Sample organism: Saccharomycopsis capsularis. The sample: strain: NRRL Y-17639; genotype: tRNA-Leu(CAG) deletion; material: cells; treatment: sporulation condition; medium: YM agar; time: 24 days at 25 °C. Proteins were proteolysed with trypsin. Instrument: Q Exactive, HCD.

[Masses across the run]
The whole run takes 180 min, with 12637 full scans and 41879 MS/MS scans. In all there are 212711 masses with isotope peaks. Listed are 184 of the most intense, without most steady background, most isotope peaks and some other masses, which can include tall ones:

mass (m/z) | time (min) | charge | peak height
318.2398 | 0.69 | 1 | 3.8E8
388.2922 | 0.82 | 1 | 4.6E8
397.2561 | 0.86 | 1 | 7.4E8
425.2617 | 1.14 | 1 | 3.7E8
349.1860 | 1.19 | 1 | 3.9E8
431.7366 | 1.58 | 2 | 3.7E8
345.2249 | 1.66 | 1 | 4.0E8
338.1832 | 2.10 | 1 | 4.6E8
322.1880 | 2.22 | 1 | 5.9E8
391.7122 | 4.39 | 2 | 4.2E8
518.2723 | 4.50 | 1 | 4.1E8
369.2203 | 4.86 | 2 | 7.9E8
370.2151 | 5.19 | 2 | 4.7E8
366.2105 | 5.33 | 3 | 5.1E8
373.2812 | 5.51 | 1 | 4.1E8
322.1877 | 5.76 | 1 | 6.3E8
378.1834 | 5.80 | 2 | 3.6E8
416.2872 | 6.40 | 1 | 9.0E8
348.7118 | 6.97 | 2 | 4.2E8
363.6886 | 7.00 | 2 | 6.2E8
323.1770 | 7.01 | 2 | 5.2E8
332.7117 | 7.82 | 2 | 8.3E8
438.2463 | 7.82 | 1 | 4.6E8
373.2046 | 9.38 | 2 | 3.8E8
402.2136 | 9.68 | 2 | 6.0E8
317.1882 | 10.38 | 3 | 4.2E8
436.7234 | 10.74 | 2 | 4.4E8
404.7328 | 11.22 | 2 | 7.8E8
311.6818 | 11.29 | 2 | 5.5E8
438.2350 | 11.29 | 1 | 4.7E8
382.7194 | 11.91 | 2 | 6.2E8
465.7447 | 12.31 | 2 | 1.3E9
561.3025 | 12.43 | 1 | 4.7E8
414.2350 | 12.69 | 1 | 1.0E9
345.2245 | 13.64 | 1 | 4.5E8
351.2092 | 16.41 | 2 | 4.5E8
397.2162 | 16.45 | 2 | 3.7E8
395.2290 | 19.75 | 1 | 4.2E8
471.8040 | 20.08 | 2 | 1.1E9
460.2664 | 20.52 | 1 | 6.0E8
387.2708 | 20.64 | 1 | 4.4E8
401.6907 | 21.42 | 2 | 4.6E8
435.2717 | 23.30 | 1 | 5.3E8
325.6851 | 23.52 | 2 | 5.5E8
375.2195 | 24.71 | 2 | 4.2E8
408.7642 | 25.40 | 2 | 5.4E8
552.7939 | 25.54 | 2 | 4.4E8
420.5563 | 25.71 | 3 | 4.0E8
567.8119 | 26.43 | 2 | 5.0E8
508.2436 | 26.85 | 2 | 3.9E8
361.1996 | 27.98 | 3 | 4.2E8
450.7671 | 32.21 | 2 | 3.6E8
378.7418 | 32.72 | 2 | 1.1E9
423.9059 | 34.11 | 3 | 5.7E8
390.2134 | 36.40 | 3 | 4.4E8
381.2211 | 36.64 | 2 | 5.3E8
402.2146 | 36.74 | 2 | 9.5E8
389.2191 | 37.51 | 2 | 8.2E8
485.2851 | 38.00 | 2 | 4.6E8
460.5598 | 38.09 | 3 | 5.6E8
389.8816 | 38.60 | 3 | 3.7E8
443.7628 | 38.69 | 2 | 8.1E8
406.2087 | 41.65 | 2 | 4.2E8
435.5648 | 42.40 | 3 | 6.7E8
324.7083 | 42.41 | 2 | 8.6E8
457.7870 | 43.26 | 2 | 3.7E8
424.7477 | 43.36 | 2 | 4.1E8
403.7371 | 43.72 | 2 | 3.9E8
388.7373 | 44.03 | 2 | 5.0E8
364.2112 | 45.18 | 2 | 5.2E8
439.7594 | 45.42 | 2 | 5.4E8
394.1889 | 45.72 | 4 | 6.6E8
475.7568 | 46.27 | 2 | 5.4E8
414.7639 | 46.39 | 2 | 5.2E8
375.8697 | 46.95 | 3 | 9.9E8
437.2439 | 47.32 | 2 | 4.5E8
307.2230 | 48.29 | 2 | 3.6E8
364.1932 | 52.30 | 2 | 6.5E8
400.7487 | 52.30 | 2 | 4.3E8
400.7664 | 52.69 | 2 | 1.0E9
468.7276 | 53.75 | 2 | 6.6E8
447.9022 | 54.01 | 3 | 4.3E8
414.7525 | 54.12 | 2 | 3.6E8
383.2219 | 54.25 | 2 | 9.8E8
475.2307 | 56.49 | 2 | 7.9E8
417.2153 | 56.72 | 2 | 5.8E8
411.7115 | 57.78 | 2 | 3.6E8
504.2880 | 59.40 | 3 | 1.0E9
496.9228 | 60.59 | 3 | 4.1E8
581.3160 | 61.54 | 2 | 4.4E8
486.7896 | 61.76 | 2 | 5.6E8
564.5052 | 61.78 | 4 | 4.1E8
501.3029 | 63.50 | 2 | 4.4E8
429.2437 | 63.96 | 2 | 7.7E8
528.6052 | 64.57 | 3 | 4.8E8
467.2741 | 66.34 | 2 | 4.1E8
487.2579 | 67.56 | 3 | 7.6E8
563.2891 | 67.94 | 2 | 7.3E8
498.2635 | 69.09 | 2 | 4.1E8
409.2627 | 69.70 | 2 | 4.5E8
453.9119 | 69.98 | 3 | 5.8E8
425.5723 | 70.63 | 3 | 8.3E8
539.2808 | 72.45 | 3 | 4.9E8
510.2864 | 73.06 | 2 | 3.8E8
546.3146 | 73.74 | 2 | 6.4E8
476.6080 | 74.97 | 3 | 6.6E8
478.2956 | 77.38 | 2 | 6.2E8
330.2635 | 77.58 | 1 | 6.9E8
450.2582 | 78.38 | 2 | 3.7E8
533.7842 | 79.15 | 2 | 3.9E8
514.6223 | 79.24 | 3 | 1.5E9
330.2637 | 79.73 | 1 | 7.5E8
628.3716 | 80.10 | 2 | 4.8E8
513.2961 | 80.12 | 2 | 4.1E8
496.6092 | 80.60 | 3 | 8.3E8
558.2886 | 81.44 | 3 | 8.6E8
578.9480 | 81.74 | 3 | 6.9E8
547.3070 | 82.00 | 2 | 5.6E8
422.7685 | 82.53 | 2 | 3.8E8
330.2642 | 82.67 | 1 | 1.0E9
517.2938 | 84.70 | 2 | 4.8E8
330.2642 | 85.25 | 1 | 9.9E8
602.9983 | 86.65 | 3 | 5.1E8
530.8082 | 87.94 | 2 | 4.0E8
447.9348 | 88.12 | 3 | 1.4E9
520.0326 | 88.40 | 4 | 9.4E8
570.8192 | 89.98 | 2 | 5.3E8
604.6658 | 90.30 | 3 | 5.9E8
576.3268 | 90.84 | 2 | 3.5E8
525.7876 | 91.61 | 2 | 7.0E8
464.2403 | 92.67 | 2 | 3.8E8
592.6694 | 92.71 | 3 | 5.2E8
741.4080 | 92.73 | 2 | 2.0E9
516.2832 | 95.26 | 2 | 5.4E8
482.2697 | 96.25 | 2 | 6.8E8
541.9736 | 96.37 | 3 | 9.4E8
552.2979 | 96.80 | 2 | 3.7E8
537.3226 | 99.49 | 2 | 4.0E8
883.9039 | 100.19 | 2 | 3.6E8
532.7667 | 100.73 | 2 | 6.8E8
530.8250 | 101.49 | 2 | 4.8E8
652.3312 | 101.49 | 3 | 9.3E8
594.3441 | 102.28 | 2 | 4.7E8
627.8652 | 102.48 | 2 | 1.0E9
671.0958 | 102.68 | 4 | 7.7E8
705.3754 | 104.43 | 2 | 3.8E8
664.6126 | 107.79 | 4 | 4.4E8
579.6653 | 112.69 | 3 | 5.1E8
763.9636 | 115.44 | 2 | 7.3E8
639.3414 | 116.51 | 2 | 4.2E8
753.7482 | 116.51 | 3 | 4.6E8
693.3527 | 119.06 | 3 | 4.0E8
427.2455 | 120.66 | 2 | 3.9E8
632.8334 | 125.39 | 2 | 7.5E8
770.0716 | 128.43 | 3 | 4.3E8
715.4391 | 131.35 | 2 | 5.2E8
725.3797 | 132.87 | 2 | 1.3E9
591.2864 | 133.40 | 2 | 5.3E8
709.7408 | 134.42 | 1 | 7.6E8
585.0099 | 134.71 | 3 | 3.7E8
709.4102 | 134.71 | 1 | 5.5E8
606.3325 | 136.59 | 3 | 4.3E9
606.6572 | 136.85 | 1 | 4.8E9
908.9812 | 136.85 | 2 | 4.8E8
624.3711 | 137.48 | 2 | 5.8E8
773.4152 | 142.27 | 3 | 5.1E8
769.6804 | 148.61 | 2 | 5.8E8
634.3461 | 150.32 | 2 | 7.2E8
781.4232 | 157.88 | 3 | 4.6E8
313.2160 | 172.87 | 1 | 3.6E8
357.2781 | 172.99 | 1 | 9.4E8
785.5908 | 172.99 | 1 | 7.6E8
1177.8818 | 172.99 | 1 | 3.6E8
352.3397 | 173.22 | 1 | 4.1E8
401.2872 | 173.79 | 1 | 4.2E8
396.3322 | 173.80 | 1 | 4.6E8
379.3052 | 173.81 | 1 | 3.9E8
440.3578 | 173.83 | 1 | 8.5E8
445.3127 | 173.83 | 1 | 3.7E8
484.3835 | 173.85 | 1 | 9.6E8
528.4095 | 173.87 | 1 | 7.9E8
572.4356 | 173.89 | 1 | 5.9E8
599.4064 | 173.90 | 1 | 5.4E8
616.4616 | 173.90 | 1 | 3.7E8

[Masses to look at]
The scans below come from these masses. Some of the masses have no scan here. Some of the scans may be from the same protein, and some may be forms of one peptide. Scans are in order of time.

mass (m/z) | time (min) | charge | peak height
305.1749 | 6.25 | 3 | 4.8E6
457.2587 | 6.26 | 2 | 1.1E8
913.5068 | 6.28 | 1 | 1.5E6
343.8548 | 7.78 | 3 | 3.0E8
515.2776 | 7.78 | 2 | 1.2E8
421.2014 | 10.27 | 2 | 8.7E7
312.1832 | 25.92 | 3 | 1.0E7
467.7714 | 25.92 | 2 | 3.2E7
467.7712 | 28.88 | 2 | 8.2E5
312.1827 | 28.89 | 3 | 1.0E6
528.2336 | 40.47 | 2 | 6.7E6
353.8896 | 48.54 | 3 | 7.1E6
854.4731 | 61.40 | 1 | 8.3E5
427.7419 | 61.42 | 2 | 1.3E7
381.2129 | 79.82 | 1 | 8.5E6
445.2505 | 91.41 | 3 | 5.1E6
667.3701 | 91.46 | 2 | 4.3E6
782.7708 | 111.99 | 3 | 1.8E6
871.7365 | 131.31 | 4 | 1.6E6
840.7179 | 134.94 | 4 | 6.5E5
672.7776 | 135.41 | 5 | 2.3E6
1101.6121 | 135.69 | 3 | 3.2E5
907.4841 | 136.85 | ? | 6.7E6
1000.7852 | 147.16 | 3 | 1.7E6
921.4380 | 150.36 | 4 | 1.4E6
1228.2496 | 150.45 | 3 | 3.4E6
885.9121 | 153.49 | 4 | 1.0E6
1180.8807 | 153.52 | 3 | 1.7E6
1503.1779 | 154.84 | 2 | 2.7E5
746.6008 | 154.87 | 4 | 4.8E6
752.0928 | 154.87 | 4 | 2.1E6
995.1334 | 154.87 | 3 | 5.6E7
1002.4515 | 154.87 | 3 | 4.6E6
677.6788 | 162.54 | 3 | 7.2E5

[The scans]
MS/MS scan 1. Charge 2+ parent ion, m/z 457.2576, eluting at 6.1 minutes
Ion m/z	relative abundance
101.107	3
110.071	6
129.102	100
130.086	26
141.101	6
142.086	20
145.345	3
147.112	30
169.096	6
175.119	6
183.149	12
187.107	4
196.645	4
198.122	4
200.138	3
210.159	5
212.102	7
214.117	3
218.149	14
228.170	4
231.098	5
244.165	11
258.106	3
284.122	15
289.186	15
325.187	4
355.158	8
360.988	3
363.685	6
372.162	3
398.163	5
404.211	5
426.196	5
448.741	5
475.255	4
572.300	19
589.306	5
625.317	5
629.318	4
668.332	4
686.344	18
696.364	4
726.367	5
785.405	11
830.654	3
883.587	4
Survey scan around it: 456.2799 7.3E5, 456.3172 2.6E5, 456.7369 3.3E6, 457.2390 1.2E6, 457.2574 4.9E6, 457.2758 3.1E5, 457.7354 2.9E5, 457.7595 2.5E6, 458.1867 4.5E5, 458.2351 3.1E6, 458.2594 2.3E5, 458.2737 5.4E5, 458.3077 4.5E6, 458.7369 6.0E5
Fragment matches: 147.112 [y1 +K], 218.149 [y2 +A], 289.186 [y3 +A], 404.211 [y4 +D], 572.300 [y6 +PA], 686.344 [y7 +N], 785.405 [y8 +V], 228.170 [b2 +KV], 696.364 [b7], 129.102 [y1-H2O], 130.086 [y1-NH3], 200.138 [y2-H2O], 668.332 [y7-H2O], 210.159 [b2-H2O], 325.187 [b3-NH3], 101.107 [a1], 448.741 [precursor-NH3^2+], 258.106 [int(ADA)], 284.122 [int(PAD)], 355.158 [int(PADA)], 398.163 [int(NPAD)], 426.196 [int(PADAA)]
Leading candidate: KVNPADAAK
Confidence: high, 99%
Runners-up: none found

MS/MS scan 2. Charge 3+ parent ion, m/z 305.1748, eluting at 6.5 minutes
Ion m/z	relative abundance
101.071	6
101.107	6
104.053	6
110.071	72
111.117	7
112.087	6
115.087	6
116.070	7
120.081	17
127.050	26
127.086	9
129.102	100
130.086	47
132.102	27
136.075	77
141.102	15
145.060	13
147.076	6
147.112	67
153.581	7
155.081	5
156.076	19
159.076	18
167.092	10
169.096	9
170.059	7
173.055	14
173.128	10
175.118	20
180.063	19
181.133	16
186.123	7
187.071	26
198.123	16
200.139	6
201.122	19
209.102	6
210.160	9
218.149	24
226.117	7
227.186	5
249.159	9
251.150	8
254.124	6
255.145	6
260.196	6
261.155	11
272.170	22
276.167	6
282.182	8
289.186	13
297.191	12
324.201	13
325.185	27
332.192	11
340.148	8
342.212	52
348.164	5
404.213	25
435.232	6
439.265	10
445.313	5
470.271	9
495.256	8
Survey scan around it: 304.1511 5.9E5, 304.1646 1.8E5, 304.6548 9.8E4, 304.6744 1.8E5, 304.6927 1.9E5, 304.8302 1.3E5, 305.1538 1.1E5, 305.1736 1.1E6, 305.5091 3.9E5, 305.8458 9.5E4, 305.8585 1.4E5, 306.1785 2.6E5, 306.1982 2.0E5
Same neutral mass as scan 1, at another charge and at about the same time. The peaks in common include that scan's y1, y2, y3 and y4.
Fragment matches: 147.112 [y1 +K], 218.149 [y2 +A], 289.186 [y3 +A], 404.213 [y4 +D], 342.212 [b3 +KVN], 439.265 [b4 +P], 129.102 [y1-H2O], 130.086 [y1-NH3], 200.139 [y2-H2O], 201.122 [y2-NH3], 210.160 [b2-H2O], 324.201 [b3-H2O], 325.185 [b3-NH3], 101.107 [a1]
Leading candidate: KVNPADAAK
Confidence: high, 99%
Runners-up: none found

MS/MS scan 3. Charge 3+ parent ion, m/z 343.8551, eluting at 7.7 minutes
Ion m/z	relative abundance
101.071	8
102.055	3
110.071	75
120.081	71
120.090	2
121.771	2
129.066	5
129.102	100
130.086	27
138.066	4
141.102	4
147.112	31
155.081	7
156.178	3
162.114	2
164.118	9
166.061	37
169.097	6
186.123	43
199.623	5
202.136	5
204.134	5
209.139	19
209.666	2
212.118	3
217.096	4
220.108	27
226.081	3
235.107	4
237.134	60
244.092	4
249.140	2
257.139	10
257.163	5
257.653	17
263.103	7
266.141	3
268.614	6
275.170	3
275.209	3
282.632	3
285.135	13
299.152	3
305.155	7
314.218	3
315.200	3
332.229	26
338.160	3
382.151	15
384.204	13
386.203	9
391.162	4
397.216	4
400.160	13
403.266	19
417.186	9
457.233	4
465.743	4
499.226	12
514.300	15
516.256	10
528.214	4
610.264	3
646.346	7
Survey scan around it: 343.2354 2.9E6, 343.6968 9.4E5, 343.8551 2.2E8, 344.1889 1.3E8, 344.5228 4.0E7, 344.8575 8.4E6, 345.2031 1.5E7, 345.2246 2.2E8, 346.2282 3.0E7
Fragment matches: 147.112 [y1 +K], 275.209 [y2 +K], 332.229 [y3 +G], 403.266 [y4 +A], 202.136 [y4^2+], 646.346 [y6 +DQ], 397.216 [y7^2+ +F], 465.743 [y8^2+ +H], 237.134 [b2 +VH], 384.204 [b3 +F], 499.226 [b4 +D], 129.102 [y1-H2O], 130.086 [y1-NH3], 314.218 [y3-H2O], 315.200 [y3-NH3], 514.300 [y5-NH3], 257.653 [y5-NH3^2+], 457.233 [y8-NH3^2+], 610.264 [b5-NH3], 209.139 [a2], 129.066 [int(AG)], 186.123 [int(GK)], 235.107 [int(FD-CO)], 244.092 [int(DQ)], 257.139 [int(HF-CO)], 257.163 [int(AGK)], 263.103 [int(FD)], 285.135 [int(HF)], 391.162 [int(FDQ)], 400.160 [int(HFD)], 101.071 [imm(Q)], 110.071 [imm(H)], 120.081 [imm(F)]
Leading candidate: VHFDQAGKK
Confidence: high, 99%
Runners-up: none found

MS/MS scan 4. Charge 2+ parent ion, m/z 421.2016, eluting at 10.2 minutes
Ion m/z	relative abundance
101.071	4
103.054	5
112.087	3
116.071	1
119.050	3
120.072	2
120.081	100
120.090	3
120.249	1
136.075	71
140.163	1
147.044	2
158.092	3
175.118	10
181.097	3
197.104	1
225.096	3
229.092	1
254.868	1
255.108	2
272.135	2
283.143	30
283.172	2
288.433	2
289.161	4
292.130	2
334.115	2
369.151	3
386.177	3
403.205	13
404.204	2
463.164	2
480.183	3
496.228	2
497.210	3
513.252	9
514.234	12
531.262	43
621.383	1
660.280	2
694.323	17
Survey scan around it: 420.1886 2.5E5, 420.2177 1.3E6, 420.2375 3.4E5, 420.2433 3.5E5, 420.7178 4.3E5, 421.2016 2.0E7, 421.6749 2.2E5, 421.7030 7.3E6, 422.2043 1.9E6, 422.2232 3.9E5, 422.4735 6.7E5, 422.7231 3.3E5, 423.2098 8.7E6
Fragment matches: nothing assigned
Leading candidate: no confident match

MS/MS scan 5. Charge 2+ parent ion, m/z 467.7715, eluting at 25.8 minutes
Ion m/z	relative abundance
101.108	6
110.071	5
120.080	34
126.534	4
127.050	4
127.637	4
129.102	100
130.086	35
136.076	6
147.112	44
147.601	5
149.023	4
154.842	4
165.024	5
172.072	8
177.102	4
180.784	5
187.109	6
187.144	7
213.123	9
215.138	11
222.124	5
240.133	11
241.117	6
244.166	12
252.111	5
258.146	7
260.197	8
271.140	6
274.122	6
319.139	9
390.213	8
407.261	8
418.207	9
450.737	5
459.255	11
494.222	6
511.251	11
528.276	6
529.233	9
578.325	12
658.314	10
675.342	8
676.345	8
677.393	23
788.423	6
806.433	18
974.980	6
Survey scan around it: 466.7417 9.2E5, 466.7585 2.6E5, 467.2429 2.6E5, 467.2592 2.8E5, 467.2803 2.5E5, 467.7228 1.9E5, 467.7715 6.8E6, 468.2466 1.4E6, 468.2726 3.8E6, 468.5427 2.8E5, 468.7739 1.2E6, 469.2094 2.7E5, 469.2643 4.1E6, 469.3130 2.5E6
Fragment matches: 147.112 [y1 +K], 260.197 [y2 +I], 407.261 [y3 +F], 578.325 [y5 +GN], 677.393 [y6 +V], 806.433 [y7 +E], 258.146 [b2 +KE], 528.276 [b5 +VGN], 675.342 [b6 +F], 788.423 [b7 +I], 129.102 [y1-H2O], 130.086 [y1-NH3], 240.133 [b2-H2O], 241.117 [b2-NH3], 511.251 [b5-NH3], 658.314 [b6-NH3], 101.108 [a1], 459.255 [precursor-NH3^2+], 172.072 [int(GN)], 271.140 [int(VGN)], 319.139 [int(GNF)], 418.207 [int(VGNF)], 120.080 [imm(F)]
Leading candidate: KEVGNFIK
Confidence: high, 99%
Runners-up: none found

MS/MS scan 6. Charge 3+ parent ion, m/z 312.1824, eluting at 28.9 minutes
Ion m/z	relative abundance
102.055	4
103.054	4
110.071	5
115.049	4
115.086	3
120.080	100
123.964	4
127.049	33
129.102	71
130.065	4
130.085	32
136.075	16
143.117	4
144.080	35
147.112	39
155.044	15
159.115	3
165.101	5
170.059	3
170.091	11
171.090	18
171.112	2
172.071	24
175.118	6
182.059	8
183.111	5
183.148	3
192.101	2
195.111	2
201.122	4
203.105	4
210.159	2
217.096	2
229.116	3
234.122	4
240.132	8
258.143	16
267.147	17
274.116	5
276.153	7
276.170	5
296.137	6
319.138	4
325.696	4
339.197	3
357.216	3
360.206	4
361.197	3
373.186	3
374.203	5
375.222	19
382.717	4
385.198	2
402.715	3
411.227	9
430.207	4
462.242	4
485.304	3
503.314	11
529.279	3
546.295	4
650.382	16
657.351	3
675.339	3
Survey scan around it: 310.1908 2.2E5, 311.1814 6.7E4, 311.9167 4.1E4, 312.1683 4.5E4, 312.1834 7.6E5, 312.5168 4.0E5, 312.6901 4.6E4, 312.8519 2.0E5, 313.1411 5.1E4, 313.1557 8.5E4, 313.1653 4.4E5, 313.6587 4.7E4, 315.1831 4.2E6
The same neutral mass as scan 5, in a different charge state, but 3 min later. The peaks in common include that scan's b2, b6 and y1.
Fragment matches: 147.112 [y1 +K], 339.197 [y6^2+], 258.143 [b2 +KE], 357.216 [b3 +V], 675.339 [b6 +GNF], 129.102 [y1-H2O], 130.085 [y1-NH3], 240.132 [b2-H2O], 319.138 [int(GNF)], 102.055 [imm(E)], 120.080 [imm(F)]
Leading candidate: KEVGNFIK
Confidence: fairly high, 85%
Runners-up: none found

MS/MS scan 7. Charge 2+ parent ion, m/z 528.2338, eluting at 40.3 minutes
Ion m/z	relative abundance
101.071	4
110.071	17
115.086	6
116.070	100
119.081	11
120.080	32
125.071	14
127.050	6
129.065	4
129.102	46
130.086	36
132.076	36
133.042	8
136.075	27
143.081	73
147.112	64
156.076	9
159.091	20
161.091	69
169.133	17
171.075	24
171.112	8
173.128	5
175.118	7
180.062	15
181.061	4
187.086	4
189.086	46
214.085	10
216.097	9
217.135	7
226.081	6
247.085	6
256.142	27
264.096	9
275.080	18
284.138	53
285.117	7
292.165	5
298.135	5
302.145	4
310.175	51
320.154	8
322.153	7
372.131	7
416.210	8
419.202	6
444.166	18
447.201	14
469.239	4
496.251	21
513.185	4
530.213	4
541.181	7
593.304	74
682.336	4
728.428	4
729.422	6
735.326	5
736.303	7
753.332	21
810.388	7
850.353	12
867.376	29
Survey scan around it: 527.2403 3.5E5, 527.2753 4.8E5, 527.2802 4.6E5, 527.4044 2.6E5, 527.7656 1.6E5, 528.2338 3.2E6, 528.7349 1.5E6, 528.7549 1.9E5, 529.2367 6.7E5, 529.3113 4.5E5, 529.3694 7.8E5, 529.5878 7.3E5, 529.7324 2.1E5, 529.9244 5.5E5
Fragment matches: 147.112 [y1 +K], 310.175 [y2 +Y], 496.251 [y3 +W], 593.304 [y4 +P], 753.332 [y5 +C(cam)], 867.376 [y6 +N], 189.086 [b2 +ST], 129.102 [y1-H2O], 130.086 [y1-NH3], 292.165 [y2-H2O], 736.303 [y5-NH3], 850.353 [y6-NH3], 171.075 [b2-H2O], 285.117 [b3-H2O], 161.091 [a2], 216.097 [int(TN)], 247.085 [int(NC(cam)-CO)], 256.142 [int(PW-CO)], 275.080 [int(NC(cam))], 284.138 [int(PW)], 372.131 [int(NC(cam)P)], 444.166 [int(C(cam)PW)], 447.201 [int(PWY)], 133.042 [imm(C(cam))], 136.075 [imm(Y)], 159.091 [imm(W)]
Leading candidate: STNC(cam)PWYK
Confidence: high, 99%
Runners-up: none found

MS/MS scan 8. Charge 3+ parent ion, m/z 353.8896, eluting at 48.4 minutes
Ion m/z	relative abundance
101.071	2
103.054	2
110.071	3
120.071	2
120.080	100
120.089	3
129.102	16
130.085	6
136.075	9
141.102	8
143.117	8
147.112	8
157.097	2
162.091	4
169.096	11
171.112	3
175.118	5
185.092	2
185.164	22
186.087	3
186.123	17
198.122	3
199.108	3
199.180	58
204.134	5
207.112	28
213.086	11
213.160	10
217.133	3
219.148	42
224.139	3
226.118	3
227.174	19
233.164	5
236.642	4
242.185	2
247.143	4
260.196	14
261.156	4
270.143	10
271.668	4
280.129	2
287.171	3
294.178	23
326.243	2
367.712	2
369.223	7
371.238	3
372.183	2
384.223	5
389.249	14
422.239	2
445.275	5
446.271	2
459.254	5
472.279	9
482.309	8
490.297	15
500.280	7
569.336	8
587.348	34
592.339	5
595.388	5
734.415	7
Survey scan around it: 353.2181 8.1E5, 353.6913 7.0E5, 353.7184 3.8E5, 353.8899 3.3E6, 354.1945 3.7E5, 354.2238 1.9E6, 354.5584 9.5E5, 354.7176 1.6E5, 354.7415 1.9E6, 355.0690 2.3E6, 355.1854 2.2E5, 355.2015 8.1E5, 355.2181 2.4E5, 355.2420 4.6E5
Fragment matches: 147.112 [y1 +K], 204.134 [y2 +G], 389.249 [y3 +K(cam)], 490.297 [y4 +T], 587.348 [y5 +P], 294.178 [y5^2+], 734.415 [y6 +F], 367.712 [y6^2+], 227.174 [b2 +LI], 326.243 [b3 +V], 129.102 [y1-H2O], 130.085 [y1-NH3], 186.123 [y2-H2O], 371.238 [y3-H2O], 569.336 [y5-H2O], 199.180 [a2], 171.112 [int(PT-CO)], 185.164 [int(IV-CO)], 199.108 [int(PT)], 213.160 [int(IV)], 219.148 [int(VF-CO)], 247.143 [int(VF)], 287.171 [int(TK(cam))], 384.223 [int(PTK(cam))], 120.080 [imm(F)]
Leading candidate: LIVFPTK(cam)GK
Confidence: medium, 75%
Runners-up: none found

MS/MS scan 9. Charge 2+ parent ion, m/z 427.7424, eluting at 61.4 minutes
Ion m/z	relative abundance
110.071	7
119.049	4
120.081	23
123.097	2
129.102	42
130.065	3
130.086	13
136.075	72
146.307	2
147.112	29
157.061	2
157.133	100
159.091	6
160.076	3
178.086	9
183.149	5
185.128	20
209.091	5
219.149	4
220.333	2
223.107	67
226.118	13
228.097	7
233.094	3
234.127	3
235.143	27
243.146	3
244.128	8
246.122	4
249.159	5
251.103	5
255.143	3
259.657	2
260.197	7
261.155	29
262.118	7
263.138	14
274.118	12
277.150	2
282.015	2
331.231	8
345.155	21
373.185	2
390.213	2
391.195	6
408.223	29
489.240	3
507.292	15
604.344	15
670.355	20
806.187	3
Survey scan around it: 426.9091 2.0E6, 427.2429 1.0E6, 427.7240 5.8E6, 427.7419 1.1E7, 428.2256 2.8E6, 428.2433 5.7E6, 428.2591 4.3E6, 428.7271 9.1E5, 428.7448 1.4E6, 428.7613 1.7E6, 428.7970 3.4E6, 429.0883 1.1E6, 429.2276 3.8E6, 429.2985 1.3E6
Fragment matches: 147.112 [y1 +K], 261.155 [y2 +N], 408.223 [y3 +F], 507.292 [y4 +V], 670.355 [y5 +Y], 185.128 [b2 +AL], 129.102 [y1-H2O], 130.086 [y1-NH3], 243.146 [y2-H2O], 244.128 [y2-NH3], 390.213 [y3-H2O], 391.195 [y3-NH3], 157.133 [a2], 235.143 [int(YV-CO)], 262.118 [int(FN)], 263.138 [int(YV)], 120.081 [imm(F)], 136.075 [imm(Y)]
Leading candidate: ALYVFNK
Confidence: fairly high, 90%
Runners-up: none found

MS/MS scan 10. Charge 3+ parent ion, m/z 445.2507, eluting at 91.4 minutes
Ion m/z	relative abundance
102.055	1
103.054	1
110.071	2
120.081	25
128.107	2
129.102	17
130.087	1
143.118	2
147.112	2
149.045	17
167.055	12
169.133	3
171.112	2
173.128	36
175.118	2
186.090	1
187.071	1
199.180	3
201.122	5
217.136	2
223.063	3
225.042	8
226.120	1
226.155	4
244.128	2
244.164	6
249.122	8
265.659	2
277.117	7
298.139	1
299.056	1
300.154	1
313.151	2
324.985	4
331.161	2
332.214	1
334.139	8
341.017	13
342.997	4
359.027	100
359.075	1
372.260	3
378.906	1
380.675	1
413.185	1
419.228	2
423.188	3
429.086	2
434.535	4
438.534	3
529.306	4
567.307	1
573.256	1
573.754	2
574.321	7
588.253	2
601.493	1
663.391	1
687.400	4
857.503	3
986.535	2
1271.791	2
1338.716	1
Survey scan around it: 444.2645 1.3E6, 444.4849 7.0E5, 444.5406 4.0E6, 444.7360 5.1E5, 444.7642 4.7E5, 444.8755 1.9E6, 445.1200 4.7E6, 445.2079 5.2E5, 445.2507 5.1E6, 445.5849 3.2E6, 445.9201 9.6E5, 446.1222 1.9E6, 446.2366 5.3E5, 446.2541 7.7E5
Fragment matches: 147.112 [y1 +K], 244.164 [y2 +P], 372.260 [y3 +K], 574.321 [y5 +SD], 687.400 [y6 +I], 857.503 [y8 +GL], 986.535 [y9 +E], 567.307 [y10^2+ +F], 201.122 [b2 +SL], 129.102 [y1-H2O], 130.087 [y1-NH3], 226.155 [y2-H2O], 173.128 [a2], 300.154 [int(EGL)], 313.151 [int(SDK-H2O)], 331.161 [int(SDK)], 334.139 [int(FEG)], 102.055 [imm(E)], 120.081 [imm(F)]
Leading candidate: SLFEGLISDKPK
Confidence: high, 99%
Runners-up: none found

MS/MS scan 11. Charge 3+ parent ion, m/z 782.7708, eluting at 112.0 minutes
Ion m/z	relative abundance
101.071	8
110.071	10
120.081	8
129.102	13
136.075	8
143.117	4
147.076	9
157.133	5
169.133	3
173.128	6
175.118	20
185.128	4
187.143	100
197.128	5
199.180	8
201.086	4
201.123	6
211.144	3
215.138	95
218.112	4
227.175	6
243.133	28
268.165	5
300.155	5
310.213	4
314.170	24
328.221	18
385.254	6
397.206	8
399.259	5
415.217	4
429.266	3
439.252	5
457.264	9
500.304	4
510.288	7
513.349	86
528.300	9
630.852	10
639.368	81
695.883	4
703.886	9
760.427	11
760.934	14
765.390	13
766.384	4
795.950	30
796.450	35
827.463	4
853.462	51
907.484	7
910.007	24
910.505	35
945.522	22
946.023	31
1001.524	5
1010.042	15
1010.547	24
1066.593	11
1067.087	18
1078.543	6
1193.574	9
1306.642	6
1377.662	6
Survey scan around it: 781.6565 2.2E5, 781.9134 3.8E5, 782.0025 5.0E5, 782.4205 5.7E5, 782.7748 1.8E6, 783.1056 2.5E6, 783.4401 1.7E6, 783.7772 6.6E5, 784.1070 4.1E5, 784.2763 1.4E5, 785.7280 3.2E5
Fragment matches: 175.118 [y1 +R], 385.254 [y3 +PL], 513.349 [y4 +K], 639.368 [y11^2+], 703.886 [y12^2+ +E], 760.427 [y13^2+ +I], 795.950 [y14^2+ +A], 853.462 [y15^2+ +D], 910.007 [y16^2+ +I], 945.522 [y17^2+ +A], 1010.042 [y18^2+ +E], 1066.593 [y19^2+ +L], 215.138 [b2 +TL], 328.221 [b3 +L], 457.264 [b4 +E], 528.300 [b5 +A], 630.852 [y11-NH3^2+], 1001.524 [y18-NH3^2+], 197.128 [b2-H2O], 310.213 [b3-H2O], 439.252 [b4-H2O], 510.288 [b5-H2O], 187.143 [a2], 429.266 [a4], 500.304 [a5], 157.133 [int(AI-CO)], 185.128 [int(AI)], 199.180 [int(LL-CO)], 201.086 [int(EA)], 211.144 [int(PL)], 227.175 [int(LL)], 243.133 [int(LE)], 300.155 [int(AID)], 314.170 [int(LEA)], 760.934 [y13^2+ iso1], 796.450 [y14^2+ iso1], 910.505 [y16^2+ iso1], 946.023 [y17^2+ iso1], 1010.547 [y18^2+ iso1], 1067.087 [y19^2+ iso1]
Leading candidate: TLLEAIDAIEPPTRPTDKPLR
Confidence: high, 99%
Runners-up: none found

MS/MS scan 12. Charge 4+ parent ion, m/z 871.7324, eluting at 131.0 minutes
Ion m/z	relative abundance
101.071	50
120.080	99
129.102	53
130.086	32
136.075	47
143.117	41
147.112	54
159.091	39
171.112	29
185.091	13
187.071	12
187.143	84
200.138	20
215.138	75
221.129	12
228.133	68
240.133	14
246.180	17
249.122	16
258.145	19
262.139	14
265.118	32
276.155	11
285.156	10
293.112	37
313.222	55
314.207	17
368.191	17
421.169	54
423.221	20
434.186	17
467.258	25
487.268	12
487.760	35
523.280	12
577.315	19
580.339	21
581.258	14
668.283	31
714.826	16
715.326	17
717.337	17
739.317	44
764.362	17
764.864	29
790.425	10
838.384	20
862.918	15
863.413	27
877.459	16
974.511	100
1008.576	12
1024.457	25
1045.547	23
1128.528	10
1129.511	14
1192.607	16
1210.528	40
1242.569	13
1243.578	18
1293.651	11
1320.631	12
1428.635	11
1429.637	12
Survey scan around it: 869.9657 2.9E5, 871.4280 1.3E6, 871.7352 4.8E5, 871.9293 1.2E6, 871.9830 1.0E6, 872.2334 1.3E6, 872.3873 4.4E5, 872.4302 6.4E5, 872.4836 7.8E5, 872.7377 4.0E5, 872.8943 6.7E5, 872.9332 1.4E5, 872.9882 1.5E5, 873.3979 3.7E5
Fragment matches: 147.112 [y1 +K], 246.180 [y2 +V], 577.315 [y5 +TTE], 790.425 [y7 +NV], 877.459 [y8 +S], 974.511 [y9 +P], 487.760 [y9^2+], 1045.547 [y10 +A], 523.280 [y10^2+], 1192.607 [y11 +F], 1293.651 [y12 +T], 171.112 [b2 +IG], 228.133 [b3 +G], 129.102 [y1-H2O], 130.086 [y1-NH3], 580.339 [b7-H2O], 143.117 [a2], 200.138 [a3], 240.133 [int(GTV-H2O)], 258.145 [int(GTV)], 285.156 [int(GGIG)], 313.222 [int(IKA)], 120.080 [imm(F)]
Leading candidate: IGGIGTVPVGRVETGVIKAGMVVTFAPSNVTTEVK
Confidence: fairly high, 90%
Runners-up: none found

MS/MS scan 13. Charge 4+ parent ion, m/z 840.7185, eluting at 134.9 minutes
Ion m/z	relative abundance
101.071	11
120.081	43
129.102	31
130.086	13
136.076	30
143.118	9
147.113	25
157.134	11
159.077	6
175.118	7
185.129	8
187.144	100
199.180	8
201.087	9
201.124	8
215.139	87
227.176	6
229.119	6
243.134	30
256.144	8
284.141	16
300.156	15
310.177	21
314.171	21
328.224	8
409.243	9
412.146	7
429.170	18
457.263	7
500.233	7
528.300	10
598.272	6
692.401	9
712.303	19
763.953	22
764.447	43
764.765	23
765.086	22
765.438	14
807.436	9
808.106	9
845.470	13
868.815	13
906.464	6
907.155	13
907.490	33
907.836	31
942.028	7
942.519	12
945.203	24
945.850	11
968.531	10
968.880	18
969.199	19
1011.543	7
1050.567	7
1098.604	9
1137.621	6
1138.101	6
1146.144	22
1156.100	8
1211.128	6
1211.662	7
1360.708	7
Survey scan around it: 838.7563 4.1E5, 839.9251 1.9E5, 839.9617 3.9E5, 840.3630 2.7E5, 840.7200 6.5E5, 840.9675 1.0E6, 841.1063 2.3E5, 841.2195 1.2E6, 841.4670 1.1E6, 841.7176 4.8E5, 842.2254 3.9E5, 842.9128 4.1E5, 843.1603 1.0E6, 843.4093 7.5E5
Fragment matches: 147.113 [y1 +K], 310.177 [y2 +Y], 409.243 [y3 +V], 763.953 [y12^2+], 1146.144 [y19^2+], 764.447 [y19^3+], 807.436 [y20^3+ +E], 868.815 [y22^3+ +AI], 907.155 [y23^3+ +D], 968.531 [y25^3+ +AI], 1011.543 [y26^3+ +E], 215.139 [b2 +TL], 328.224 [b3 +L], 457.263 [b4 +E], 528.300 [b5 +A], 129.102 [y1-H2O], 130.086 [y1-NH3], 1137.621 [y19-NH3^2+], 187.144 [a2], 157.134 [int(AI-CO)], 185.129 [int(AI)], 199.180 [int(LL-CO)], 201.087 [int(EA)], 201.124 [int(ID-CO)], 227.176 [int(LL)], 229.119 [int(ID)], 243.134 [int(LE)], 300.156 [int(AID)], 314.171 [int(LEA)], 101.071 [imm(Q)], 136.076 [imm(Y)], 907.490 [y23^3+ iso1]
Leading candidate: TLLEAIDAIEPPTRPTDK(cam)PLRLPLQDVYK
Confidence: very low, 30%
Runners-up: none found

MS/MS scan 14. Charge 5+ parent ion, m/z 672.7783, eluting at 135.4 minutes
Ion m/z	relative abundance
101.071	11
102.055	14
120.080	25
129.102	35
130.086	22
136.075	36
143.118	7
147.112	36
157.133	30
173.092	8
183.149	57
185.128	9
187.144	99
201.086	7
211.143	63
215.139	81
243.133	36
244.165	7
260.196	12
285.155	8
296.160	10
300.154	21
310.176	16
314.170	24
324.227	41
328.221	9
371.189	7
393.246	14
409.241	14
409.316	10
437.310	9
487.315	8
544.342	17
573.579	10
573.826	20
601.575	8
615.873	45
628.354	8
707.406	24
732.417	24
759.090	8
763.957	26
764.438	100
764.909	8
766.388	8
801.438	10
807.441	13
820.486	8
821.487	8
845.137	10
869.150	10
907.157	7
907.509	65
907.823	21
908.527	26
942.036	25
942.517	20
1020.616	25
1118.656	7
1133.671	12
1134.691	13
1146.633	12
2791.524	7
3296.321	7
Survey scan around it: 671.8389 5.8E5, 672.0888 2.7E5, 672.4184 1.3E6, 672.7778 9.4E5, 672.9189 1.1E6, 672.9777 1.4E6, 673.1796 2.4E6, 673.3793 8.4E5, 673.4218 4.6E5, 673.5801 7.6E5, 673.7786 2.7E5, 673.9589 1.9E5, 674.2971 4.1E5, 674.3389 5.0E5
Fragment matches: 147.112 [y1 +K], 310.176 [y2 +Y], 409.241 [y3 +V], 763.957 [y12^2+], 764.438 [y19^3+], 807.441 [y20^3+ +E], 845.137 [y21^3+ +I], 907.157 [y23^3+ +DA], 215.139 [b2 +TL], 328.221 [b3 +L], 129.102 [y1-H2O], 130.086 [y1-NH3], 187.144 [a2], 296.160 [int(PPT)], 300.154 [int(AID)], 314.170 [int(LEA)], 324.227 [int(LPL)], 371.189 [int(AIDA)], 101.071 [imm(Q)], 102.055 [imm(E)], 136.075 [imm(Y)]
Leading candidate: TLLEAIDAIEPPTRPTDK(cam)PLRLPLQDVYK
Confidence: very low, 30%
Runners-up: none found

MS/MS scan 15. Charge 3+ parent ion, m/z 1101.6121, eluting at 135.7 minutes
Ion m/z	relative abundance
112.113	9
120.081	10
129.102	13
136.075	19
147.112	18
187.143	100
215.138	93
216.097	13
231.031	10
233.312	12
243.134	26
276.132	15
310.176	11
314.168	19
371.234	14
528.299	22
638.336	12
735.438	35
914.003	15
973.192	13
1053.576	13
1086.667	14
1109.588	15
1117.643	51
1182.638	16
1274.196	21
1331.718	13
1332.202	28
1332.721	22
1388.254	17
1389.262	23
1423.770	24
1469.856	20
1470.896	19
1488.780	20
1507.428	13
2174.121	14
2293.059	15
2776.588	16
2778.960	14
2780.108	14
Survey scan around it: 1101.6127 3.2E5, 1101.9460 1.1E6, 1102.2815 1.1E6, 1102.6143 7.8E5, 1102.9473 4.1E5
Relative to scan 11, the neutral mass is about 956.52 Da heavier. The peaks in common include that scan's b2 and b5. Moved by the same mass, divided by the ion's charge: that scan's y4 to 1469.856 (y12 here), y11^2+ to 1117.643 (y19^2+ here), y14^2+ to 1274.196 (y22^2+ here), y15^2+ to 1331.718 (y23^2+ here), y16^2+ to 1388.254 (y24^2+ here).
Fragment matches: 147.112 [y1 +K], 310.176 [y2 +Y], 1469.856 [y12], 735.438 [y12^2+], 1117.643 [y19^2+], 1274.196 [y22^2+ +AIE], 1331.718 [y23^2+ +D], 1388.254 [y24^2+ +I], 1423.770 [y25^2+ +A], 215.138 [b2 +TL], 528.299 [b5 +LEA], 129.102 [y1-H2O], 1488.780 [b27-NH3^2+], 187.143 [a2], 314.168 [int(LEA)], 136.075 [imm(Y)]
Leading candidate: TLLEAIDAIEPPTRPTDKPLRLPLQDVYK
Confidence: fairly high, 90%
Runners-up: none found

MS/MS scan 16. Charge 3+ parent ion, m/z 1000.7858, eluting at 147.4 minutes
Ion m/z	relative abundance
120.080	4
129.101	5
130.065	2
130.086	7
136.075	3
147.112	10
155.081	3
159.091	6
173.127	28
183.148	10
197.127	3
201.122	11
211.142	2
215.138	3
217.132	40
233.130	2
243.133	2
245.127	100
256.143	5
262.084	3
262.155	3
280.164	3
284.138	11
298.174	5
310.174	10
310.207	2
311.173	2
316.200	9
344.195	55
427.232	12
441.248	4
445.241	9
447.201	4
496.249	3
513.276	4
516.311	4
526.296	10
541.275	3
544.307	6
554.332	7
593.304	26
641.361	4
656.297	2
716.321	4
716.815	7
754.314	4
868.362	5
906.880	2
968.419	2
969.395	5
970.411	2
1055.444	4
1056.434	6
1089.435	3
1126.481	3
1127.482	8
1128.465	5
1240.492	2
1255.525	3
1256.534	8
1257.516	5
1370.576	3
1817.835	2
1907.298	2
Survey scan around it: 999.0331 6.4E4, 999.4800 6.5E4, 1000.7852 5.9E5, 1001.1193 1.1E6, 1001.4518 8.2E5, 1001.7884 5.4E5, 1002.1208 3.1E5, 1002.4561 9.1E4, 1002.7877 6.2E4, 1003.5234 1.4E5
Against scan 7, this peptide measures about 1944.88 Da heavier. Recurring here: that scan's y1, y2, y3 and y4.
Fragment matches: 147.112 [y1 +K], 310.174 [y2 +Y], 496.249 [y3 +W], 593.304 [y4 +P], 868.362 [y6 +N(deam)C(cam)], 969.395 [y7 +T], 1056.434 [y8 +S], 1127.482 [y9 +A], 1256.534 [y10 +E], 201.122 [b2 +TV], 298.174 [b3 +P], 445.241 [b4 +F], 544.307 [b5 +V], 641.361 [b6 +P], 129.101 [y1-H2O], 130.086 [y1-NH3], 280.164 [b3-H2O], 427.232 [b4-H2O], 526.296 [b5-H2O], 173.127 [a2], 516.311 [a5], 344.195 [int(VPF)], 441.248 [int(PFVP)], 447.201 [int(PWY)], 541.275 [int(PISGW)], 554.332 [int(PFVPI)], 120.080 [imm(F)], 136.075 [imm(Y)], 159.091 [imm(W)]
Leading candidate: TVPFVPISGWNGDNM(ox)IEASTN(deam)C(cam)PWYK
Confidence: fairly high, 95%
Runners-up: none found

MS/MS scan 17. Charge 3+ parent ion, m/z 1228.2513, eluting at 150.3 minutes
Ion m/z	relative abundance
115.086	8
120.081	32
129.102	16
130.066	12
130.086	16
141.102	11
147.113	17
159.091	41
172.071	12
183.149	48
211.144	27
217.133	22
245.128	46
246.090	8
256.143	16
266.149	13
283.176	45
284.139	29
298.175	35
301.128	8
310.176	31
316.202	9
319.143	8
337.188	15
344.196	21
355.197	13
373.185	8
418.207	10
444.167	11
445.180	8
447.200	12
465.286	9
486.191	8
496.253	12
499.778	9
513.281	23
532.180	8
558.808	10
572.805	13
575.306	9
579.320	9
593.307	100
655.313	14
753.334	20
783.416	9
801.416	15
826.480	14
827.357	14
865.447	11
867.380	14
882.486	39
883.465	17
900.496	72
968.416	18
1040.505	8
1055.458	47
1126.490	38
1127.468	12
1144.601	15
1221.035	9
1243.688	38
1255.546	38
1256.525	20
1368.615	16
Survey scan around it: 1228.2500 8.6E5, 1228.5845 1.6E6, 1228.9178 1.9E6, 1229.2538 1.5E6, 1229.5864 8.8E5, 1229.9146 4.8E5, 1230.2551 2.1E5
Against scan 7, the neutral mass is about 2627.28 Da heavier. Shared peaks include that scan's y1, y2, y3, y4, y5 and y6.
Fragment matches: 147.113 [y1 +K], 310.176 [y2 +Y], 496.253 [y3 +W], 593.307 [y4 +P], 753.334 [y5 +C(cam)], 867.380 [y6 +N], 968.416 [y7 +T], 1055.458 [y8 +S], 1126.490 [y9 +A], 1255.546 [y10 +E], 1368.615 [y11 +I], 418.207 [b4], 801.416 [b7 +PK(cam)T], 900.496 [b8 +V], 1144.601 [b10 +PF], 572.805 [b10^2+], 1243.688 [b11 +V], 130.086 [y1-NH3], 783.416 [b7-H2O], 882.486 [b8-H2O], 883.465 [b8-NH3], 129.102 [a2], 172.071 [int(NG)], 183.149 [int(PI-CO)], 211.144 [int(PI)], 217.133 [int(PF-CO)], 245.128 [int(PF)], 246.090 [int(NM)], 256.143 [int(PW-CO)], 283.176 [int(PK(cam))], 284.139 [int(PW)], 298.175 [int(TVP)], 301.128 [int(WN)], 344.196 [int(VPF)], 355.197 [int(PISG)], 444.167 [int(C(cam)PW)], 445.180 [int(SGWN)], 447.200 [int(PWY)], 655.313 [int(PISGWN)], 120.081 [imm(F)], 159.091 [imm(W)]
Leading candidate: VGFNPK(cam)TVPFVPISGWNGDNMIEASTNC(cam)PWYK
Confidence: medium, 70%
Runners-up: none found

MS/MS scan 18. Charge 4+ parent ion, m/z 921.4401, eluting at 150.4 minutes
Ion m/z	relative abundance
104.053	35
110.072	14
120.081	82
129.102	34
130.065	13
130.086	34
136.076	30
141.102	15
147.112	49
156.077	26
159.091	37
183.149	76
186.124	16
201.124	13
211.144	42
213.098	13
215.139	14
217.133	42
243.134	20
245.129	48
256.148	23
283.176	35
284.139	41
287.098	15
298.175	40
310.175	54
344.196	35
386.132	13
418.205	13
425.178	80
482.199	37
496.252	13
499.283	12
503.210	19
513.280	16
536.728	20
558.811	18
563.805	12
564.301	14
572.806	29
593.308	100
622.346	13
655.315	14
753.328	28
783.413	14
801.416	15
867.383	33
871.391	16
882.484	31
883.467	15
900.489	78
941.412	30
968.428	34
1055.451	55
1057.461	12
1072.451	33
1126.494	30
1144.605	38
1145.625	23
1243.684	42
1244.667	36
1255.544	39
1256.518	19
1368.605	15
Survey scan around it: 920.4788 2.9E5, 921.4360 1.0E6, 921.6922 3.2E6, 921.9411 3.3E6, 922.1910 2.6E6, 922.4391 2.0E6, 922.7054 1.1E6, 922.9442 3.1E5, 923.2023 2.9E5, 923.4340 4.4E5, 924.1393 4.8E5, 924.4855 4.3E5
Relative to scan 7, this peptide measures about 2627.28 Da heavier. The peaks in common include scan 7's y1, y2, y3, y4, y5 and y6.
Fragment matches: 147.112 [y1 +K], 310.175 [y2 +Y], 496.252 [y3 +W], 593.308 [y4 +P], 753.328 [y5 +C(cam)], 867.383 [y6 +N], 968.428 [y7 +T], 1055.451 [y8 +S], 1126.494 [y9 +A], 1255.544 [y10 +E], 1368.605 [y11 +I], 418.205 [b4], 801.416 [b7 +PK(cam)T], 900.489 [b8 +V], 499.283 [b9^2+ +P], 1144.605 [b10 +F], 572.806 [b10^2+], 1243.684 [b11 +V], 622.346 [b11^2+], 130.086 [y1-NH3], 941.412 [y16-H2O^2+], 783.413 [b7-H2O], 882.484 [b8-H2O], 883.467 [b8-NH3], 563.805 [b10-H2O^2+], 564.301 [b10-NH3^2+], 129.102 [a2], 183.149 [int(PI-CO)], 201.124 [int(TV)], 211.144 [int(PI)], 215.139 [int(IE-CO)], 217.133 [int(PF-CO)], 243.134 [int(IE)], 245.129 [int(PF)], 283.176 [int(PK(cam))], 284.139 [int(PW)], 287.098 [int(NGD)], 298.175 [int(TVP)], 344.196 [int(VPF)], 655.315 [int(PISGWN)], 104.053 [imm(M)], 120.081 [imm(F)], 136.076 [imm(Y)], 159.091 [imm(W)]
Leading candidate: VGFNPK(cam)TVPFVPISGWNGDNMIEASTNC(cam)PWYK
Confidence: medium, 70%
Runners-up: none found

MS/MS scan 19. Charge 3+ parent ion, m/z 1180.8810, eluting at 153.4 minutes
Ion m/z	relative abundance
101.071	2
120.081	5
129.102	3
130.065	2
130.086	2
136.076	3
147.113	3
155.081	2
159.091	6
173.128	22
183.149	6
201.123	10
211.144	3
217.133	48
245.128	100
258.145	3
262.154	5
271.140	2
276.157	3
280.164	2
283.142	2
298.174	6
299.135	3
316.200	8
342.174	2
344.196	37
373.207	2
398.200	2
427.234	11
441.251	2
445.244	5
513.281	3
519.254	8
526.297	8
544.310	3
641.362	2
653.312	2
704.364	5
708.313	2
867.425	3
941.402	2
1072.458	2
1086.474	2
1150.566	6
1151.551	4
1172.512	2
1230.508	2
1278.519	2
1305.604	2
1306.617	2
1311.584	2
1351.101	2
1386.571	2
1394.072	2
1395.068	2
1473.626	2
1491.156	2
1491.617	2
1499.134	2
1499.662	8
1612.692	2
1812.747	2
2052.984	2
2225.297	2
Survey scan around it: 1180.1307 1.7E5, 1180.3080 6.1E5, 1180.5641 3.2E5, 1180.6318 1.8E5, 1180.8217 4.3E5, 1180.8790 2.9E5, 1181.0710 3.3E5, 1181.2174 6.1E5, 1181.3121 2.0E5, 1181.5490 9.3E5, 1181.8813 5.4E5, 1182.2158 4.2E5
Fragment matches: 147.113 [y1 +K], 276.157 [y2 +E], 519.254 [y4 +GW], 704.364 [y5 +K(cam)], 867.425 [y6 +Y], 1150.566 [y8 +PW], 1612.692 [y12], 1394.072 [y23^2+], 1499.134 [y25^2+ +PI], 201.123 [b2 +TV], 298.174 [b3 +P], 445.244 [b4 +F], 544.310 [b5 +V], 641.362 [b6 +P], 129.102 [y1-H2O], 130.086 [y1-NH3], 258.145 [y2-H2O], 130.065 [y2-NH3^2+], 280.164 [b3-H2O], 427.234 [b4-H2O], 526.297 [b5-H2O], 173.128 [a2], 344.196 [int(VPF)], 120.081 [imm(F)], 136.076 [imm(Y)], 159.091 [imm(W)]
Leading candidate: TVPFVPISGWNGDNMIEASTNC(cam)PWYK(cam)GWEK
Confidence: low, 40%
Runners-up: none found

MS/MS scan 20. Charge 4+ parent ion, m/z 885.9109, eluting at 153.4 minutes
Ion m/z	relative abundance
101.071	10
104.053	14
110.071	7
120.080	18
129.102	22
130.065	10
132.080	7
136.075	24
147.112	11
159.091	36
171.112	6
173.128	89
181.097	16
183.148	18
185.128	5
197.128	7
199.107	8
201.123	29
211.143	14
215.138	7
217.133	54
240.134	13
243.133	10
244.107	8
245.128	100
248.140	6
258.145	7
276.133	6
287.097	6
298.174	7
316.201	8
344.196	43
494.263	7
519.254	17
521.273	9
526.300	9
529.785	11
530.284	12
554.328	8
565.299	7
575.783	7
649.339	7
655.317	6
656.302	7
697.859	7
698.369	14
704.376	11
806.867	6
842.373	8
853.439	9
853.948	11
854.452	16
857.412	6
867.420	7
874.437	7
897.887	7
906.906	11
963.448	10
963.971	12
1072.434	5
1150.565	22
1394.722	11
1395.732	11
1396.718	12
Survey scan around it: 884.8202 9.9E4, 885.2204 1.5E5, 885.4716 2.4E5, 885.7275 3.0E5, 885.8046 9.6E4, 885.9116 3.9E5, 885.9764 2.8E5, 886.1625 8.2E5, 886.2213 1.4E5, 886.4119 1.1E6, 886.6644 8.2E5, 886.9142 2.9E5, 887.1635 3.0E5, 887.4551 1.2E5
Fragment matches: 147.112 [y1 +K], 519.254 [y4 +GWE], 704.376 [y5 +K(cam)], 867.420 [y6 +Y], 1150.565 [y8 +PW], 575.783 [y8^2+], 806.867 [y12^2+], 842.373 [y13^2+ +A], 906.906 [y14^2+ +E], 963.448 [y15^2+ +I], 201.123 [b2 +TV], 298.174 [b3 +P], 129.102 [y1-H2O], 258.145 [y2-H2O], 897.887 [y14-H2O^2+], 526.300 [b5-H2O], 173.128 [a2], 287.097 [int(NGD)], 344.196 [int(VPF)], 554.328 [int(PFVPI)], 655.317 [int(PISGWN)], 104.053 [imm(M)], 120.080 [imm(F)], 136.075 [imm(Y)], 159.091 [imm(W)]
Leading candidate: TVPFVPISGWNGDNMIEASTNC(cam)PWYK(cam)GWEK
Confidence: low, 40%
Runners-up: none found

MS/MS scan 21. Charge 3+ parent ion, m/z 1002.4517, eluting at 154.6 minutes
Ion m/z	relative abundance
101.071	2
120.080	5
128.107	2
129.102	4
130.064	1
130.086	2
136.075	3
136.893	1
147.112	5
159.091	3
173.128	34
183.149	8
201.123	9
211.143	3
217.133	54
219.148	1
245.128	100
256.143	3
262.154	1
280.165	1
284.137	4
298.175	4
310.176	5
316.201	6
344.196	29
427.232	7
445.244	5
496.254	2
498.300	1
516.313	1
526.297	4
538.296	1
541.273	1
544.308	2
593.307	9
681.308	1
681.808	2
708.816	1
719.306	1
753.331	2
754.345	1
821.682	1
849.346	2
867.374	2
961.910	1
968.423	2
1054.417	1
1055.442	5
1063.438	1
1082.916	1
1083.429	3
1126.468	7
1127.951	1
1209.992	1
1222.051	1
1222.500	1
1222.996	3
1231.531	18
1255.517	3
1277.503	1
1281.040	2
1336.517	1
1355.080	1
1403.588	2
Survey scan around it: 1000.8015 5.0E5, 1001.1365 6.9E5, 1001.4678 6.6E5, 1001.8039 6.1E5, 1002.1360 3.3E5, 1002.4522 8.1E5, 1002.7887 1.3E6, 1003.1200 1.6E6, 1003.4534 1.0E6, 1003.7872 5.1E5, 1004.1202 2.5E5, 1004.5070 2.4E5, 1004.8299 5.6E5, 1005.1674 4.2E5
Against scan 7, the neutral mass is about 1949.88 Da heavier. The peaks in common include scan 7's y1, y2, y3, y4, y5 and y6.
Fragment matches: 147.112 [y1 +K], 310.176 [y2 +Y], 496.254 [y3 +W], 593.307 [y4 +P], 753.331 [y5 +C(cam)], 867.374 [y6 +N], 968.423 [y7 +T], 1055.442 [y8 +S], 1255.517 [y10 +EA], 1054.417 [y17^2+], 1126.468 [y19^2+ +SG], 1231.531 [y21^2+ +PI], 1281.040 [y22^2+ +V], 201.123 [b2 +TV], 298.175 [b3 +P], 445.244 [b4 +F], 544.308 [b5 +V], 129.102 [y1-H2O], 130.086 [y1-NH3], 1222.500 [y21-H2O^2+], 1222.996 [y21-NH3^2+], 280.165 [b3-H2O], 427.232 [b4-H2O], 526.297 [b5-H2O], 173.128 [a2], 516.313 [a5], 344.196 [int(VPF)], 541.273 [int(PISGW)], 120.080 [imm(F)], 136.075 [imm(Y)], 159.091 [imm(W)]
Leading candidate: TVPFVPISGWNGDNMIEASTNC(cam)PWYK plus a sodium ion in place of a proton (+21.982 Da), site not determined
Confidence: fairly high, 90%
Runners-up: none found

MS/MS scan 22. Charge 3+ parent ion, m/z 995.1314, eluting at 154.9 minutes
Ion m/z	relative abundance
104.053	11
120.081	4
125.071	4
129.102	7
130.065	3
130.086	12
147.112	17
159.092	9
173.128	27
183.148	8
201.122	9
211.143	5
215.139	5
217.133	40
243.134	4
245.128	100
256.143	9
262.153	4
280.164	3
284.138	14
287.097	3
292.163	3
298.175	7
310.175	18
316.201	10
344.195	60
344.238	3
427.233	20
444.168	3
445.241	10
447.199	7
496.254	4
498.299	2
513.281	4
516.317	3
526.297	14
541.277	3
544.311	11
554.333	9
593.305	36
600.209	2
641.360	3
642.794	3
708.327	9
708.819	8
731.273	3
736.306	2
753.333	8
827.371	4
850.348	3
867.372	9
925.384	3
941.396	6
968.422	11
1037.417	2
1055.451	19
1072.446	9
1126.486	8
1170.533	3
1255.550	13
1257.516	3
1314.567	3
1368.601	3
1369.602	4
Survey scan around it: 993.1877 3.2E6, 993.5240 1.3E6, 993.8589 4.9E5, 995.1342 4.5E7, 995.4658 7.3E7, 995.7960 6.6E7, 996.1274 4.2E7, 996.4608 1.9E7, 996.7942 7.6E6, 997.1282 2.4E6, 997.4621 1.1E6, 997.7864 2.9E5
Against scan 21, the neutral mass is about 21.96 Da lighter. Shared peaks include scan 21's y1, y2, y3, y4, y5, y6, y7 and y8.
Fragment matches: 147.112 [y1 +K], 310.175 [y2 +Y], 496.254 [y3 +W], 593.305 [y4 +P], 753.333 [y5 +C(cam)], 867.372 [y6 +N], 968.422 [y7 +T], 1055.451 [y8 +S], 1126.486 [y9 +A], 1255.550 [y10 +E], 1368.601 [y11 +I], 201.122 [b2 +TV], 298.175 [b3 +P], 445.241 [b4 +F], 544.311 [b5 +V], 641.360 [b6 +P], 129.102 [y1-H2O], 130.086 [y1-NH3], 292.163 [y2-H2O], 736.306 [y5-NH3], 850.348 [y6-NH3], 941.396 [y16-H2O^2+], 280.164 [b3-H2O], 427.233 [b4-H2O], 526.297 [b5-H2O], 173.128 [a2], 516.317 [a5], 183.148 [int(PI-CO)], 211.143 [int(PI)], 215.139 [int(IE-CO)], 217.133 [int(PF-CO)], 243.134 [int(IE)], 245.128 [int(PF)], 256.143 [int(PW-CO)], 284.138 [int(PW)], 287.097 [int(NGD)], 344.195 [int(VPF)], 444.168 [int(C(cam)PW)], 447.199 [int(PWY)], 541.277 [int(PISGW)], 554.333 [int(PFVPI)], 104.053 [imm(M)], 120.081 [imm(F)], 159.092 [imm(W)], 1369.602 [y11 iso1]
Leading candidate: TVPFVPISGWNGDNMIEASTNC(cam)PWYK
Confidence: high, 99%
Runners-up: none found

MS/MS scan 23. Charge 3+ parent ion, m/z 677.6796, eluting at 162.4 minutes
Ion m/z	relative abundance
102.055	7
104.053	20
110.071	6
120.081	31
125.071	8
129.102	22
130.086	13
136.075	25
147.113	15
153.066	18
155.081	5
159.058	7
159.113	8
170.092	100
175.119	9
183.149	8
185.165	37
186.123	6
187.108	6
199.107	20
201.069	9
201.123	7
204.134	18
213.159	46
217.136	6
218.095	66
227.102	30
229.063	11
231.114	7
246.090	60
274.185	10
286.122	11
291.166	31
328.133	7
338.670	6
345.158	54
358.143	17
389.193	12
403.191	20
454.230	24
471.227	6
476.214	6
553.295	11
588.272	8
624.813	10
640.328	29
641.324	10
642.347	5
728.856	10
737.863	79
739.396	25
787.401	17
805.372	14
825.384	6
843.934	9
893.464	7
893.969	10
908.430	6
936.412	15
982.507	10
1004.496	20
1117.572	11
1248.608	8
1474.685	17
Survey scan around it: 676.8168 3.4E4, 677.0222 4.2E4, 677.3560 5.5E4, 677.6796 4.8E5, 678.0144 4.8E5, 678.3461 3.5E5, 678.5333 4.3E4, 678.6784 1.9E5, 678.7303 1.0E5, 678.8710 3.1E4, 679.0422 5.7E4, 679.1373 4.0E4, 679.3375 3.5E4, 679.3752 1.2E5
Fragment matches: nothing assigned
Leading candidate: unknown

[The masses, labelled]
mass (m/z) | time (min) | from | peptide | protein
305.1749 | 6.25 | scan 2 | KVNPADAAK | 40S ribosomal protein S26 (A0AAV5QVB5)
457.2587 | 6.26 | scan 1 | KVNPADAAK | 40S ribosomal protein S26 (A0AAV5QVB5)
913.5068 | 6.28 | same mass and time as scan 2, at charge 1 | KVNPADAAK | 40S ribosomal protein S26 (A0AAV5QVB5)
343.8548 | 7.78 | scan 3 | VHFDQAGKK | 60S ribosomal protein L13 (A0AAV5QFH7)
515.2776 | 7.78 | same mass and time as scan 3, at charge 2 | VHFDQAGKK | 60S ribosomal protein L13 (A0AAV5QFH7)
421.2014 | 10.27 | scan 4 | unknown | -
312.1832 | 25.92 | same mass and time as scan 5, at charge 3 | KEVGNFIK | Translation elongation factor 1-alpha (A9QGY8)
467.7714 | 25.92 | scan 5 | KEVGNFIK | Translation elongation factor 1-alpha (A9QGY8)
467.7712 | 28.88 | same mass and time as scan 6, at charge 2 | KEVGNFIK | Translation elongation factor 1-alpha (A9QGY8)
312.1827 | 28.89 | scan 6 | KEVGNFIK | Translation elongation factor 1-alpha (A9QGY8)
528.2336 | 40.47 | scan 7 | STNC(cam)PWYK | Translation elongation factor 1-alpha (A9QGY8)
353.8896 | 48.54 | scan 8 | LIVFPTK(cam)GK (uncertain) | 60S ribosomal protein L13 (A0AAV5QFH7), if the peptide is right
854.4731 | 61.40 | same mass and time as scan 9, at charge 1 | ALYVFNK | NAD-specific glutamate dehydrogenase (A0AAV5QET8)
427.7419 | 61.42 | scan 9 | ALYVFNK | NAD-specific glutamate dehydrogenase (A0AAV5QET8)
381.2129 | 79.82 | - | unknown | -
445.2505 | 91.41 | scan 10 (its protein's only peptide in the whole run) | SLFEGLISDKPK | rRNA biogenesis protein RRP5 (A0AAV5QNT4) (rests on one peptide)
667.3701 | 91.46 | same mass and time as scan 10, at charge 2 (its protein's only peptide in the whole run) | SLFEGLISDKPK | rRNA biogenesis protein RRP5 (A0AAV5QNT4) (rests on one peptide)
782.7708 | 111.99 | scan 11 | TLLEAIDAIEPPTRPTDKPLR | Translation elongation factor 1-alpha (A9QGY8)
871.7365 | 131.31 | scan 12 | IGGIGTVPVGRVETGVIKAGMVVTFAPSNVTTEVK | Translation elongation factor 1-alpha (A9QGY8)
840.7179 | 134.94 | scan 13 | TLLEAIDAIEPPTRPTDK(cam)PLRLPLQDVYK (only a guess) | Translation elongation factor 1-alpha (A9QGY8), if the peptide is right
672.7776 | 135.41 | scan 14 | TLLEAIDAIEPPTRPTDK(cam)PLRLPLQDVYK (only a guess) | Translation elongation factor 1-alpha (A9QGY8), if the peptide is right
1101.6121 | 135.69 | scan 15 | TLLEAIDAIEPPTRPTDKPLRLPLQDVYK | Translation elongation factor 1-alpha (A9QGY8)
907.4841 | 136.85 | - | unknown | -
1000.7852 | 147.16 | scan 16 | TVPFVPISGWNGDNM(ox)IEASTN(deam)C(cam)PWYK | Translation elongation factor 1-alpha (A9QGY8)
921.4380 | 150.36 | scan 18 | VGFNPK(cam)TVPFVPISGWNGDNMIEASTNC(cam)PWYK (uncertain) | Translation elongation factor 1-alpha (A9QGY8), if the peptide is right
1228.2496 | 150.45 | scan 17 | VGFNPK(cam)TVPFVPISGWNGDNMIEASTNC(cam)PWYK (uncertain) | Translation elongation factor 1-alpha (A9QGY8), if the peptide is right
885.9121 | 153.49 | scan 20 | TVPFVPISGWNGDNMIEASTNC(cam)PWYK(cam)GWEK (only a guess) | Translation elongation factor 1-alpha (A9QGY8), if the peptide is right
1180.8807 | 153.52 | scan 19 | TVPFVPISGWNGDNMIEASTNC(cam)PWYK(cam)GWEK (only a guess) | Translation elongation factor 1-alpha (A9QGY8), if the peptide is right
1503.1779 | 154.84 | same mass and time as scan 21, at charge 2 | TVPFVPISGWNGDNMIEASTNC(cam)PWYK with a sodium ion in place of a proton (+21.982 Da) (unlocalised) | Translation elongation factor 1-alpha (A9QGY8)
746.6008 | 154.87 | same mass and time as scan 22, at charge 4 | TVPFVPISGWNGDNMIEASTNC(cam)PWYK | Translation elongation factor 1-alpha (A9QGY8)
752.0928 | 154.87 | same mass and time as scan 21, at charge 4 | TVPFVPISGWNGDNMIEASTNC(cam)PWYK with a sodium ion in place of a proton (+21.982 Da) (unlocalised) | Translation elongation factor 1-alpha (A9QGY8)
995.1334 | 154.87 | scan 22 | TVPFVPISGWNGDNMIEASTNC(cam)PWYK | Translation elongation factor 1-alpha (A9QGY8)
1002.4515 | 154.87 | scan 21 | TVPFVPISGWNGDNMIEASTNC(cam)PWYK, carrying a sodium ion in place of a proton (+21.982 Da) at an undetermined site | Translation elongation factor 1-alpha (A9QGY8)
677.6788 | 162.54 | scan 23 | unknown | -

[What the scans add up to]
- Scans 5, 6, 7, 11, 12, 15, 16, 21 and 22: 6 peptides of Translation elongation factor 1-alpha (A9QGY8, Saccharomycopsis capsularis). These scans cover residues 71-78, 86-111 and 126-189 of its 325 residues. Scans 13, 14, 17, 18, 19 and 20 may belong here too.